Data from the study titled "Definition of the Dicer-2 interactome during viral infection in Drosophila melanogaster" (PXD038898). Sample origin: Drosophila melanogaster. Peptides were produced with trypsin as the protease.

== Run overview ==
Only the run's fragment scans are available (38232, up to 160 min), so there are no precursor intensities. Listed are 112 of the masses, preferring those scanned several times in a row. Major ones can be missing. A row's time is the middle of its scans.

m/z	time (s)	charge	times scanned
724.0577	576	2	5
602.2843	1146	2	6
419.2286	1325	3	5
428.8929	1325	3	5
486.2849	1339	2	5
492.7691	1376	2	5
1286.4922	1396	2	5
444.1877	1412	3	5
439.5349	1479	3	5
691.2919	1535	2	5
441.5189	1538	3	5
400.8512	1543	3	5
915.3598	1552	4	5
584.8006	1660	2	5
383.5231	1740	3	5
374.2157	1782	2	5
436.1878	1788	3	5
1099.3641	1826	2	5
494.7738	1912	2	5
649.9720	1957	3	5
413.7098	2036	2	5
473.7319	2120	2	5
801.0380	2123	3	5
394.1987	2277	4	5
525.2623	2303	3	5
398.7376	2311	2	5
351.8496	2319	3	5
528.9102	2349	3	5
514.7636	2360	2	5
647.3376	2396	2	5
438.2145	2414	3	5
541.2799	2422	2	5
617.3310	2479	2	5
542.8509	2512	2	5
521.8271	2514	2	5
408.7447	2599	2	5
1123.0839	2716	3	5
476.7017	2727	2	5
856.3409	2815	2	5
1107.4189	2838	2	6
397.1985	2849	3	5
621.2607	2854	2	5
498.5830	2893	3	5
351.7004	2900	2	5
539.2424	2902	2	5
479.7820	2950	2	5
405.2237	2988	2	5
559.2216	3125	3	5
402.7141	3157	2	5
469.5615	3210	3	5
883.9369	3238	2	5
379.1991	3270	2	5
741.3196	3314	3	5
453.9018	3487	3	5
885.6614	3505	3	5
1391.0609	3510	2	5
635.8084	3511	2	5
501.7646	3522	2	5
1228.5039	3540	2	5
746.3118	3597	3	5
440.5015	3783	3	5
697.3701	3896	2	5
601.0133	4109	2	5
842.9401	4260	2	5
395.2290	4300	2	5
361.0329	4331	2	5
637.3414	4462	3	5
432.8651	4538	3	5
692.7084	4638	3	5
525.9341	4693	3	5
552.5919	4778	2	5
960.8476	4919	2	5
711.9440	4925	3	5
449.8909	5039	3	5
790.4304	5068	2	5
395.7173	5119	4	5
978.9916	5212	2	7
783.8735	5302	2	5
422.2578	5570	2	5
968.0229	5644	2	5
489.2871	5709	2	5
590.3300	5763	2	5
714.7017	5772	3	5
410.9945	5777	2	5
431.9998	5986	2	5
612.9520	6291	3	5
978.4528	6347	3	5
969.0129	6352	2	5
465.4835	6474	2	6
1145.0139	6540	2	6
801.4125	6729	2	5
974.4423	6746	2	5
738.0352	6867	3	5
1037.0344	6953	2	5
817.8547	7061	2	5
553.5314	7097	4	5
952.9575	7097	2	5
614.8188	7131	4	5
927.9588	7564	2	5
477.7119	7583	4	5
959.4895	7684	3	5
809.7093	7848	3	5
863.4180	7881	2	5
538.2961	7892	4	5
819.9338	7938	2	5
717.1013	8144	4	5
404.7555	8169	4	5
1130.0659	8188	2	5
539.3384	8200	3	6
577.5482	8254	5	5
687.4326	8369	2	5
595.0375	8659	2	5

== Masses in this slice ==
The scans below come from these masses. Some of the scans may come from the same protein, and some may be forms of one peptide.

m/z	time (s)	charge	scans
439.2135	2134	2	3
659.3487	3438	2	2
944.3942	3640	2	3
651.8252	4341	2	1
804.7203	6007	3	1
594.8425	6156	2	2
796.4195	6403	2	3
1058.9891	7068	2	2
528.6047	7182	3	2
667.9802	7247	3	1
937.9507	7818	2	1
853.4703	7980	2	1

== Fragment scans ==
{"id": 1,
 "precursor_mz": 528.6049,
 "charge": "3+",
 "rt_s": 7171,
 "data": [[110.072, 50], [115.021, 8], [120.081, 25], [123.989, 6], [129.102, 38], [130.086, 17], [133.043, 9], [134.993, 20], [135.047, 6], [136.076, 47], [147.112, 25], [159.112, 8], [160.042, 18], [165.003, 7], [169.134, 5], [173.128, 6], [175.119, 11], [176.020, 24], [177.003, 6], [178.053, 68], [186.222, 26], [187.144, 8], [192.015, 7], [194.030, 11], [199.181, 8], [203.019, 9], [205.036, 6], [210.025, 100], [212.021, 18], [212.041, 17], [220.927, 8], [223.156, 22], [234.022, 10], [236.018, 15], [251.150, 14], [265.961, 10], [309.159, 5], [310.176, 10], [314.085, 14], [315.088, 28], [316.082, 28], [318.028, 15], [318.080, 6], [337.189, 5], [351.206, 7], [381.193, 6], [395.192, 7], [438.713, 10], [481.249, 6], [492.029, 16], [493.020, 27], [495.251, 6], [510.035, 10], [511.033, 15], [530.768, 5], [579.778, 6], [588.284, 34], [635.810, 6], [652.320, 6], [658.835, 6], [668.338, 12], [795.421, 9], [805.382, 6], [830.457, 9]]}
Match: HIQLC(+57.02)HSLADVYK, probability 0.99
Protein: Probable cleavage and polyadenylation specificity factor subunit 2 (Cpsf100, Q9V3D6)
Peak identities:
| m/z | ion |
|---|---|
| 110.072 | immonium H |
| 129.102 | y1-H2O+ |
| 130.086 | y1-NH3+ |
| 133.043 | immonium C(cam) |
| 136.076 | immonium Y |
| 147.112 | y1+ |
| 223.156 | a2+ |
| 251.150 | b2+ |
| 310.176 | y2+ |
| 395.192 | b6++ |
| 438.713 | b7++ |
| 495.251 | b8++ |
| 530.768 | b9++ |
| 579.778 | b10-NH3++ |
| 588.284 | b10++ |
| 652.320 | b5+ |
| 795.421 | y7+ |

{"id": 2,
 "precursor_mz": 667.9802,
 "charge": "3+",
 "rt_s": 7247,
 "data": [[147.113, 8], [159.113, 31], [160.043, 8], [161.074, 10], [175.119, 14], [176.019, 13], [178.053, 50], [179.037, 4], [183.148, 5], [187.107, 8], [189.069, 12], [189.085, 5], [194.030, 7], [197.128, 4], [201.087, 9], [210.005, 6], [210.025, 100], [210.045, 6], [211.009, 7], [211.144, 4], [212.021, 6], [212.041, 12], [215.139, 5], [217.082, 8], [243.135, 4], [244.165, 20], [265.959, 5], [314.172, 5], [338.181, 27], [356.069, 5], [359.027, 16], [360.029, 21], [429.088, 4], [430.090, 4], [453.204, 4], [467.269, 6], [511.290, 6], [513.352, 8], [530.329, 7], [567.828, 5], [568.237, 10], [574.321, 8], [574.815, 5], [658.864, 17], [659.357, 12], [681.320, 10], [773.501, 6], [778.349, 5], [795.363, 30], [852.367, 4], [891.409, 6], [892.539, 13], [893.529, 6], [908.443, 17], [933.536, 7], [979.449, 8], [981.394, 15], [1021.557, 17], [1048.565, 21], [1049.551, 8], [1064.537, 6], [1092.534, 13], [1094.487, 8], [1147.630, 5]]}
Match: VKC(+57.02)DEYGEIINLDDYR, probability 0.99
Protein: Probable cleavage and polyadenylation specificity factor subunit 2 (Cpsf100, Q9V3D6)
Peak identities:
| m/z | ion |
|---|---|
| 175.119 | y1+ |
| 211.144 | b2-NH3+ |
| 338.181 | y2+ |
| 453.204 | y3+ |
| 568.237 | y4+ |
| 681.320 | y5+ |
| 778.349 | y6-NH3+ |
| 795.363 | y6+ |
| 852.367 | b7+ |
| 891.409 | y7-NH3+ |
| 908.443 | y7+ |
| 981.394 | b8+ |
| 1094.487 | b9+ |
Apparently also in the isolation window: GMVDC(+57.02)FIRIPK [z=2] - y1+ 147.113, b2+ 189.069, y2+ 244.165, y4+ 513.352, y6+ 773.501, y7+ 933.536, b8+ 979.449, y8+ 1048.565, b9+ 1092.534, y9+ 1147.630

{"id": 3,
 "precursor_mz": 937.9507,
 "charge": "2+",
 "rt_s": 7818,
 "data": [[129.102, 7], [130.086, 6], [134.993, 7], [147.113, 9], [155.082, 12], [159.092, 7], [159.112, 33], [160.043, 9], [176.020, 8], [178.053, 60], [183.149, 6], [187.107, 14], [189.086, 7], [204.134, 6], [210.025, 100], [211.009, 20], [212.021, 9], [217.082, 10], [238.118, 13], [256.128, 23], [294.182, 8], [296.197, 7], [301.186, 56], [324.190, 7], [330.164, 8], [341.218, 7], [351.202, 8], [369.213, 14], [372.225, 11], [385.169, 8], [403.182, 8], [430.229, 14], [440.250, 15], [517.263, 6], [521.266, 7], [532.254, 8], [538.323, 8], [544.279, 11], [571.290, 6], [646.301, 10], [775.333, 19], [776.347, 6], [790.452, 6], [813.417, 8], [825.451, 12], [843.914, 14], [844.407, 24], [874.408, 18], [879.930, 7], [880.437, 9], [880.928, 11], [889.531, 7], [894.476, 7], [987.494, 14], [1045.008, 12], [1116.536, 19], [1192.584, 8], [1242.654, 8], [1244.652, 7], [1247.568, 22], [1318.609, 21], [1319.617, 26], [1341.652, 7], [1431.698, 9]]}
Match: TSPGTLAMELVENC(+57.02)APGK, probability 0.99
Protein: Probable cleavage and polyadenylation specificity factor subunit 2 (Cpsf100, Q9V3D6)
Peak identities:
| m/z | ion |
|---|---|
| 129.102 | y1-H2O+ |
| 130.086 | y1-NH3+ |
| 147.113 | y1+ |
| 187.107 | y2-NH3+ |
| 189.086 | b2+ |
| 204.134 | y2+ |
| 238.118 | internal PGT-H2O |
| 256.128 | internal PGT |
| 301.186 | y3+ |
| 369.213 | internal PGTL |
| 372.225 | y4+ |
| 440.250 | internal PGTLA |
| 532.254 | y5+ |
| 571.290 | internal PGTLAM |
| 646.301 | y6+ |
| 775.333 | y7+ |
| 843.914 | y16++ |
| 874.408 | y8+ |
| 987.494 | y9+ |
| 1116.536 | y10+ |
| 1247.568 | y11+ |
| 1318.609 | y12+ |
| 1319.617 | y12+ M+1 |
| 1431.698 | y13+ |

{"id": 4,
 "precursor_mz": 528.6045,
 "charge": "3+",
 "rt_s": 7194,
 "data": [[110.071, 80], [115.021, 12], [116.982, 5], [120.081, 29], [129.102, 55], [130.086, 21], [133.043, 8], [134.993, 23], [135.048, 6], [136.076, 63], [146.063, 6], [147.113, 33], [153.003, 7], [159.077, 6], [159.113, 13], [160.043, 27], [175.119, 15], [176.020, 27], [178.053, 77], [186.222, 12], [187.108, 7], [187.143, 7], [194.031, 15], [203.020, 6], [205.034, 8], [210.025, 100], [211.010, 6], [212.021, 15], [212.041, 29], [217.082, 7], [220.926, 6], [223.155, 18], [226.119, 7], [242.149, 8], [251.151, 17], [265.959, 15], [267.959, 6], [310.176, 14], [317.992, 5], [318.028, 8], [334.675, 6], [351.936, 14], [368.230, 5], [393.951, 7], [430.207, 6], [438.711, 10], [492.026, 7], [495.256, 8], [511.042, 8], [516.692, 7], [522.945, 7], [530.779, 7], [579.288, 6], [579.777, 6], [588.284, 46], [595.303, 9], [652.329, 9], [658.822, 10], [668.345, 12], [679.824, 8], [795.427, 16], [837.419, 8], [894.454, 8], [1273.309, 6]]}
Same precursor as scan 1 and at about the same time. Recurring here: scan 1's b5+, b7++, b8++, b9++, b10++, y1+, y2+ and y7+.
Match: HIQLC(+57.02)HSLADVYK, probability 0.99
Protein: Probable cleavage and polyadenylation specificity factor subunit 2 (Cpsf100, Q9V3D6)
Peak identities:
| m/z | ion |
|---|---|
| 110.071 | immonium H |
| 129.102 | y1-H2O+ |
| 130.086 | y1-NH3+ |
| 133.043 | immonium C(cam) |
| 136.076 | immonium Y |
| 147.113 | y1+ |
| 223.155 | a2+ |
| 251.151 | b2+ |
| 310.176 | y2+ |
| 438.711 | b7++ |
| 495.256 | b8++ |
| 530.779 | b9++ |
| 579.288 | b10-H2O++ |
| 579.777 | b10-NH3++ |
| 588.284 | b10++ |
| 595.303 | y5+ |
| 652.329 | b5+ |
| 658.822 | y11-NH3++ |
| 795.427 | y7+ |

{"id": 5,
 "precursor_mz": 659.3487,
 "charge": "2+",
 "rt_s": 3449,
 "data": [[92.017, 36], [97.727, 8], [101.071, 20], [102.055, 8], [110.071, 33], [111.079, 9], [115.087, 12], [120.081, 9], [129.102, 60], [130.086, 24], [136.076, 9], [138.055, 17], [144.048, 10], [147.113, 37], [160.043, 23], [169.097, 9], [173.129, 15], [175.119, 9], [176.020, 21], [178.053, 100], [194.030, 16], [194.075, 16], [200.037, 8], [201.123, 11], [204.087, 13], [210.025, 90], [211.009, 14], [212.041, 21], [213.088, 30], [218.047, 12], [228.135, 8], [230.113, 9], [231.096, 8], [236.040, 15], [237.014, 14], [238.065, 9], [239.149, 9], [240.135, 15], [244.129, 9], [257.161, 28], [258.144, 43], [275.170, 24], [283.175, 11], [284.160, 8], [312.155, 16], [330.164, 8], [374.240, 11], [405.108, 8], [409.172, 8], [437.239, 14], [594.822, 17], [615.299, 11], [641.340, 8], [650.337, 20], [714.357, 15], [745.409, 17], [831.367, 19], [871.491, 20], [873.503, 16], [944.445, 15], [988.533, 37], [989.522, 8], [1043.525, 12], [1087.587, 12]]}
Match: (+42.01)-STVDKEELVQK, probability 0.99
Protein: 14-3-3 protein zeta (14-3-3zeta, P29310)
Peak identities:
| m/z | ion |
|---|---|
| 101.071 | immonium Q |
| 102.055 | a1+ |
| 129.102 | y1-H2O+ |
| 130.086 | y1-NH3+ |
| 147.113 | y1+ |
| 213.088 | b2-H2O+ |
| 231.096 | b2+ |
| 257.161 | y2-H2O+ |
| 258.144 | y2-NH3+ |
| 275.170 | y2+ |
| 312.155 | b3-H2O+ |
| 330.164 | b3+ |
| 374.240 | y3+ |
| 594.822 | y10++ |
| 650.337 | precursor-H2O++ |
| 745.409 | y6+ |
| 831.367 | b7+ |
| 873.503 | y7+ |
| 944.445 | b8+ |
| 988.533 | y8+ |
| 1043.525 | b9+ |
| 1087.587 | y9+ |

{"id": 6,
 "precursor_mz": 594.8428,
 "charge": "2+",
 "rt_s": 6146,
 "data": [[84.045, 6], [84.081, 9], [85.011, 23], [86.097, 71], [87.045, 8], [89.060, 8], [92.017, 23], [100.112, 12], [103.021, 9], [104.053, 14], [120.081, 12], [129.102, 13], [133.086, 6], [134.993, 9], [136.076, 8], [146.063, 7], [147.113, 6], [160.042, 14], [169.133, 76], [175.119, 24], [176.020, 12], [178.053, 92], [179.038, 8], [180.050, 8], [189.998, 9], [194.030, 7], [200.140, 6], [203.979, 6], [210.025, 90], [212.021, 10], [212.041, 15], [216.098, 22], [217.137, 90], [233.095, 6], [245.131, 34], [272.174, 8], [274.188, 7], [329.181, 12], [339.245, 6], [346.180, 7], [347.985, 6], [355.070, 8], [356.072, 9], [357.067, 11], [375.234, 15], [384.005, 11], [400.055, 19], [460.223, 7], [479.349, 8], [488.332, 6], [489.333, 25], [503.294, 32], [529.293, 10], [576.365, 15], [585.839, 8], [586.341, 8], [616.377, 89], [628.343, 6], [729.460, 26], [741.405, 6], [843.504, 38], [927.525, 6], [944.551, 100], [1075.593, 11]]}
Match: LMTNILQTVR, probability 0.99
Protein: Probable cleavage and polyadenylation specificity factor subunit 2 (Cpsf100, Q9V3D6)
Peak identities:
| m/z | ion |
|---|---|
| 84.045 | immonium Q-NH3 |
| 86.097 | immonium L/I |
| 104.053 | immonium M |
| 175.119 | y1+ |
| 216.098 | internal TN |
| 217.137 | a2+ |
| 233.095 | internal MT |
| 245.131 | b2+ |
| 274.188 | y2+ |
| 329.181 | internal TNI |
| 346.180 | b3+ |
| 375.234 | y3+ |
| 460.223 | b4+ |
| 503.294 | y4+ |
| 529.293 | y9-H2O++ |
| 585.839 | precursor-H2O++ |
| 586.341 | precursor-H2O++ M+1 |
| 616.377 | y5+ |
| 729.460 | y6+ |
| 843.504 | y7+ |
| 927.525 | y8-NH3+ |
| 944.551 | y8+ |
| 1075.593 | y9+ |

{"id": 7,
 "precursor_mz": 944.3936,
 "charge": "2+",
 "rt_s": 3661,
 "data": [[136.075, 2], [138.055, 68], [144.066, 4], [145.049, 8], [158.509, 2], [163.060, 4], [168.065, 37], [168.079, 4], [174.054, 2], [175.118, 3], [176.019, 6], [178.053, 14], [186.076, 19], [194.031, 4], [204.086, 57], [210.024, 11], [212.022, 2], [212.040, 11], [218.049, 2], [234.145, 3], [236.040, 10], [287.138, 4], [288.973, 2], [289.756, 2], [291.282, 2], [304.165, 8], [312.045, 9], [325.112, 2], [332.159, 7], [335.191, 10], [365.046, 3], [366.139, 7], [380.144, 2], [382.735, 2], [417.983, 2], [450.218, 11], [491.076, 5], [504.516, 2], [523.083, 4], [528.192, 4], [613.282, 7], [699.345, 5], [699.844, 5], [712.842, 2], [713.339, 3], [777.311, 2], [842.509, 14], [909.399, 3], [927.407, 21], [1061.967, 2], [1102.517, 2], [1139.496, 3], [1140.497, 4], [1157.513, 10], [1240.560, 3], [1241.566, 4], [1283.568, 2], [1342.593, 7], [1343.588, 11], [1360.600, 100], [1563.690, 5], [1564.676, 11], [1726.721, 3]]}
Match: none found

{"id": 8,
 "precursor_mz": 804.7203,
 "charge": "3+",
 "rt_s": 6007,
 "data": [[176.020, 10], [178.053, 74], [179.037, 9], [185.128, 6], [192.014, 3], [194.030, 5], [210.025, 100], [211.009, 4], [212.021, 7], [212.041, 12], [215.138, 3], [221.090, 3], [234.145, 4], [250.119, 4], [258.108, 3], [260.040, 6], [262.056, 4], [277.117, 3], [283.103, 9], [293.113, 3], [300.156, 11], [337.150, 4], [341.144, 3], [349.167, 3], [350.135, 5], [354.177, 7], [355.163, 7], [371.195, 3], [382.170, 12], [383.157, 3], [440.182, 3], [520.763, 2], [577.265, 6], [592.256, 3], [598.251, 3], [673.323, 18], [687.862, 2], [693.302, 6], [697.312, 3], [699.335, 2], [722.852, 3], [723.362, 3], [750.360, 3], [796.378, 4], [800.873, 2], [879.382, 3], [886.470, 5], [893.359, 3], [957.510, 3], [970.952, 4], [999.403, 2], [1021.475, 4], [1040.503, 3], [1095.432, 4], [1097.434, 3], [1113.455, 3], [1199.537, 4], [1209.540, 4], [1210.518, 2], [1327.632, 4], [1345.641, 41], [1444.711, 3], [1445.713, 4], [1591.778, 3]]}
Match: IADATGYEFVPMEEQNKENVK, probability 0.90
Protein: Probable cleavage and polyadenylation specificity factor subunit 2 (Cpsf100, Q9V3D6)
Peak identities:
| m/z | ion |
|---|---|
| 185.128 | b2+ |
| 258.108 | internal ADA |
| 300.156 | b3+ |
| 350.135 | internal GYE |
| 371.195 | b4+ |
| 440.182 | internal YEF |
| 673.323 | y11++ |
| 722.852 | y12++ |
| 796.378 | y13++ |
| 970.952 | y16++ |
| 1021.475 | y17++ |
| 1327.632 | y11-H2O+ |
| 1345.641 | y11+ |
| 1444.711 | y12+ |
| 1445.713 | y12+ M+1 |
| 1591.778 | y13+ |

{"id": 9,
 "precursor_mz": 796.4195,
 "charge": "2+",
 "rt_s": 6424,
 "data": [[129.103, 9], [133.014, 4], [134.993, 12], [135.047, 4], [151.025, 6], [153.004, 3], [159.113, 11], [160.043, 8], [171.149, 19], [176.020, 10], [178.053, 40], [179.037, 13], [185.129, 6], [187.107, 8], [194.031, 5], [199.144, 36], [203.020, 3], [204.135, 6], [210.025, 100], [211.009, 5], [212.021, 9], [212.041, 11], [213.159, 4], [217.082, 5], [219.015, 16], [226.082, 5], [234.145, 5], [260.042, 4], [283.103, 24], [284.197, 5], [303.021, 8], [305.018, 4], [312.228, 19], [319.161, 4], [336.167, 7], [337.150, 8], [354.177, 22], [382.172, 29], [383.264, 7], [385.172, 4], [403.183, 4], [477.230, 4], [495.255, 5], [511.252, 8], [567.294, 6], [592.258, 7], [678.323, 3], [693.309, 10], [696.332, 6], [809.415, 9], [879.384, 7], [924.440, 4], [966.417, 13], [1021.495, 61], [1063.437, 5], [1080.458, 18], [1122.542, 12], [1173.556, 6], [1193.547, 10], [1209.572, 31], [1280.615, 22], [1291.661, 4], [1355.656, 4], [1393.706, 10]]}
Match: VVLASTPDLESGFTR, probability 0.99
Protein: Probable cleavage and polyadenylation specificity factor subunit 2 (Cpsf100, Q9V3D6)
Peak identities:
| m/z | ion |
|---|---|
| 171.149 | a2+ |
| 199.144 | b2+ |
| 284.197 | internal VLA |
| 312.228 | b3+ |
| 383.264 | b4+ |
| 511.252 | y9++ |
| 567.294 | y5+ |
| 678.323 | y6-H2O+ |
| 696.332 | y6+ |
| 809.415 | y7+ |
| 924.440 | y8+ |
| 1021.495 | y9+ |
| 1122.542 | y10+ |
| 1209.572 | y11+ |
| 1280.615 | y12+ |
| 1393.706 | y13+ |

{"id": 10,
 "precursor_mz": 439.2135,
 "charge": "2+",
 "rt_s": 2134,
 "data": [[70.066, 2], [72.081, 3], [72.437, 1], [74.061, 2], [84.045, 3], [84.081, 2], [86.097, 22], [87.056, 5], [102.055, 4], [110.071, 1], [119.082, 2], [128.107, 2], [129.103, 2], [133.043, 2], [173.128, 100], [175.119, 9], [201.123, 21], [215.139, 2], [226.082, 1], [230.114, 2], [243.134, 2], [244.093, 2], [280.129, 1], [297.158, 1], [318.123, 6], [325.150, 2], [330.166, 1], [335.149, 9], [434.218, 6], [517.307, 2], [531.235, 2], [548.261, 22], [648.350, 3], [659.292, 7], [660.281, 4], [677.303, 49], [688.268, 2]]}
Match: SLENVC(+57.02)R, probability 0.99
Protein: Small ribosomal subunit protein uS10 (RpS20, P55828)
Peak identities:
| m/z | ion |
|---|---|
| 72.081 | immonium V |
| 84.045 | immonium E-H2O |
| 86.097 | immonium L/I |
| 87.056 | immonium N |
| 102.055 | immonium E |
| 133.043 | immonium C(cam) |
| 173.128 | a2+ |
| 175.119 | y1+ |
| 201.123 | b2+ |
| 215.139 | internal LE-CO |
| 226.082 | internal EN-H2O |
| 243.134 | internal LE |
| 244.093 | internal EN |
| 318.123 | y2-NH3+ |
| 330.166 | b3+ |
| 335.149 | y2+ |
| 434.218 | y3+ |
| 531.235 | y4-NH3+ |
| 548.261 | y4+ |
| 659.292 | y5-H2O+ |
| 660.281 | y5-NH3+ |
| 677.303 | y5+ |

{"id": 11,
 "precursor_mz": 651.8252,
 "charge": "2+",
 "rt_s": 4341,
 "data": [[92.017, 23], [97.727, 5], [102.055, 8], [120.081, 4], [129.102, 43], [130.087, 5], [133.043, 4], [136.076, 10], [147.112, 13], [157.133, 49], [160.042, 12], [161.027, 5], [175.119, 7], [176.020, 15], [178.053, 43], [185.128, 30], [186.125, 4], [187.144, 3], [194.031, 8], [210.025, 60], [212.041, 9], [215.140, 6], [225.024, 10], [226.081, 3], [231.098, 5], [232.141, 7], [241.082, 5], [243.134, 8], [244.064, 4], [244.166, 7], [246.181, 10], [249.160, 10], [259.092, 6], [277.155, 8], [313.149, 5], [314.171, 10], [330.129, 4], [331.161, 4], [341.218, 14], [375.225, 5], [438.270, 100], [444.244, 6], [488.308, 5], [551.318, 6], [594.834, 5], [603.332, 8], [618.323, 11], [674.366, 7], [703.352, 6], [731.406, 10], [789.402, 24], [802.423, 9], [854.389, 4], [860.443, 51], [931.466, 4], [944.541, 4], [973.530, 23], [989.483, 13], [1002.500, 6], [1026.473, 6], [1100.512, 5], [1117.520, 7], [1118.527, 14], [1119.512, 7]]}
Match: GKDAEVAWVDGR, probability 0.90
Protein: Probable cleavage and polyadenylation specificity factor subunit 2 (Cpsf100, Q9V3D6)
Peak identities:
| m/z | ion |
|---|---|
| 102.055 | immonium E |
| 175.119 | y1+ |
| 186.125 | b2+ |
| 232.141 | y2+ |
| 703.352 | y6+ |
| 802.423 | y7+ |
| 931.466 | y8+ |
| 1002.500 | y9+ |
| 1100.512 | y10-NH3+ |
| 1117.520 | y10+ |

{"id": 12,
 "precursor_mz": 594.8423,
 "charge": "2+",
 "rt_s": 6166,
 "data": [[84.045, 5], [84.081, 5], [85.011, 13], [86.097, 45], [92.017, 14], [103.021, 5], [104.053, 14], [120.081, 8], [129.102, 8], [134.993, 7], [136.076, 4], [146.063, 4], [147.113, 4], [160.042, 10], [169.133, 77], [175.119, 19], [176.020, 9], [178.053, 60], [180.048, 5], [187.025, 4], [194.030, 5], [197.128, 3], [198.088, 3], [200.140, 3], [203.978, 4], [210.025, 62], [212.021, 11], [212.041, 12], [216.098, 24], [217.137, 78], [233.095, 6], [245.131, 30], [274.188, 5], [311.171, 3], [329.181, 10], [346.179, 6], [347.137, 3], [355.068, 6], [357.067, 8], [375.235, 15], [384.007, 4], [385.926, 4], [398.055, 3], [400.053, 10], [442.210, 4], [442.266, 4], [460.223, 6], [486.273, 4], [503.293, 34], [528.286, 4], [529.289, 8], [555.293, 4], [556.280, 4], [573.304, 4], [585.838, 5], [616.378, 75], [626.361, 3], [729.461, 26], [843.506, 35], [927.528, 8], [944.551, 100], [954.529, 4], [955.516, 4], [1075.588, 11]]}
The same precursor as scan 6 and at about the same time. Shared peaks include that scan's y2+, y3+, y4+, y5+, y6+, y7+, y8+ and y9+.
Match: LMTNILQTVR, probability 0.99
Protein: Probable cleavage and polyadenylation specificity factor subunit 2 (Cpsf100, Q9V3D6)
Peak identities:
| m/z | ion |
|---|---|
| 84.045 | immonium Q-NH3 |
| 86.097 | immonium L/I |
| 104.053 | immonium M |
| 175.119 | y1+ |
| 198.088 | internal TN-H2O |
| 216.098 | internal TN |
| 217.137 | a2+ |
| 233.095 | internal MT |
| 245.131 | b2+ |
| 274.188 | y2+ |
| 311.171 | internal TNI-H2O |
| 329.181 | internal TNI |
| 346.179 | b3+ |
| 347.137 | internal MTN |
| 375.235 | y3+ |
| 442.210 | b4-H2O+ |
| 442.266 | internal TNIL |
| 460.223 | b4+ |
| 503.293 | y4+ |
| 529.289 | y9-H2O++ |
| 555.293 | b5-H2O+ |
| 556.280 | b5-NH3+ |
| 573.304 | b5+ |
| 585.838 | precursor-H2O++ |
| 616.378 | y5+ |
| 729.461 | y6+ |
| 843.506 | y7+ |
| 927.528 | y8-NH3+ |
| 944.551 | y8+ |
| 1075.588 | y9+ |

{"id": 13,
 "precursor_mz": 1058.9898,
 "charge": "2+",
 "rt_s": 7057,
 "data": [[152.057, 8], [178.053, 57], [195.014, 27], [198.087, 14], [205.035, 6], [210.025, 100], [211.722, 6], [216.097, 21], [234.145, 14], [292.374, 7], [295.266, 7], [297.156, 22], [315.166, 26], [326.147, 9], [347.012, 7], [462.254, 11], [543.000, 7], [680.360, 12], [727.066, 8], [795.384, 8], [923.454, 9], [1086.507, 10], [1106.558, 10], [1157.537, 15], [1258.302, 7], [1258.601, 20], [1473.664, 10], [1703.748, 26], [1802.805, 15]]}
Match: NTVVDDSQTAYQDAFDISK, probability 0.99
Protein: 14-3-3 protein zeta (14-3-3zeta, P29310)
Peak identities:
| m/z | ion |
|---|---|
| 198.087 | b2-H2O+ |
| 216.097 | b2+ |
| 234.145 | y2+ |
| 297.156 | b3-H2O+ |
| 315.166 | b3+ |
| 462.254 | y4+ |
| 680.360 | y6+ |
| 795.384 | y7+ |
| 923.454 | y8+ |
| 1086.507 | y9+ |
| 1157.537 | y10+ |
| 1258.601 | y11+ |
| 1473.664 | y13+ |
| 1703.748 | y15+ |
| 1802.805 | y16+ |

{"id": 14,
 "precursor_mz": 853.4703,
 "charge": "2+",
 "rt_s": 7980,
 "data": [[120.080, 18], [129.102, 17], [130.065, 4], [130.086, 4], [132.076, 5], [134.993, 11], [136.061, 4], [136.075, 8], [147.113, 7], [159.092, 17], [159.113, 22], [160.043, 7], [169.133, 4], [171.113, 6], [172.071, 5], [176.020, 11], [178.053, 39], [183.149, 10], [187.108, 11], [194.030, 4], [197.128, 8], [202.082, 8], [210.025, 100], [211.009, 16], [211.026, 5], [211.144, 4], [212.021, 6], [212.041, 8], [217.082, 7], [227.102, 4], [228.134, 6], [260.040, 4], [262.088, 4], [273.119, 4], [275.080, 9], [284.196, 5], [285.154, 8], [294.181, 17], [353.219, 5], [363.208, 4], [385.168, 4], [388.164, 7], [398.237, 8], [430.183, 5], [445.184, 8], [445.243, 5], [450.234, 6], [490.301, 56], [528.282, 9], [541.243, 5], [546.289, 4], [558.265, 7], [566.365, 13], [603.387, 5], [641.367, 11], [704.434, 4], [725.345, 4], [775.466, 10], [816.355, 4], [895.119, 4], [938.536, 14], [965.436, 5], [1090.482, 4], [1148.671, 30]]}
Match: LGLNC(+57.02)PIYATIPVFK, probability 0.99
Protein: Probable cleavage and polyadenylation specificity factor subunit 2 (Cpsf100, Q9V3D6)
Peak identities:
| m/z | ion |
|---|---|
| 120.080 | immonium F |
| 129.102 | y1-H2O+ |
| 130.086 | y1-NH3+ |
| 136.075 | immonium Y |
| 147.113 | y1+ |
| 171.113 | b2+ |
| 284.196 | b3+ |
| 285.154 | internal GLN |
| 294.181 | y2+ |
| 388.164 | internal LNC(+57.02) |
| 398.237 | b4+ |
| 445.184 | internal GLNC(+57.02) |
| 445.243 | internal PIYA |
| 490.301 | y4+ |
| 541.243 | b5-NH3+ |
| 546.289 | internal PIYAT |
| 558.265 | b5+ |
| 603.387 | y5+ |
| 704.434 | y6+ |
| 775.466 | y7+ |
| 938.536 | y8+ |
| 1148.671 | y10+ |

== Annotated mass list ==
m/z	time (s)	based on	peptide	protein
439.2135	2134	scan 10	SLENVC(+57.02)R	RpS20
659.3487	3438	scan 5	(+42.01)-STVDKEELVQK	14-3-3zeta
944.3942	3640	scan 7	not assigned	-
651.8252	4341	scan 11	GKDAEVAWVDGR	Cpsf100
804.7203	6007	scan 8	IADATGYEFVPMEEQNKENVK	Cpsf100
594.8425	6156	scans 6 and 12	LMTNILQTVR	Cpsf100
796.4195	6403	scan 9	VVLASTPDLESGFTR	Cpsf100
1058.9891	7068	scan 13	NTVVDDSQTAYQDAFDISK	14-3-3zeta
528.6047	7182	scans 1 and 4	HIQLC(+57.02)HSLADVYK	Cpsf100
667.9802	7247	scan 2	VKC(+57.02)DEYGEIINLDDYR	Cpsf100
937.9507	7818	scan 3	TSPGTLAMELVENC(+57.02)APGK	Cpsf100
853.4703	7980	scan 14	LGLNC(+57.02)PIYATIPVFK	Cpsf100

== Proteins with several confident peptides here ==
- Scans 1, 2, 3, 4, 6, 8, 9, 11, 12 and 14: 8 peptides of Probable cleavage and polyadenylation specificity factor subunit 2 (Cpsf100, Q9V3D6). These scans cover residues 78-92, 219-228, 307-319, 326-340, 360-377, 467-503 and 632-643 of its 756 residues.
- Scans 5 and 13: 2 peptides of 14-3-3 protein zeta (14-3-3zeta, P29310). These scans cover residues 2-12 and 142-160 of its 248 residues.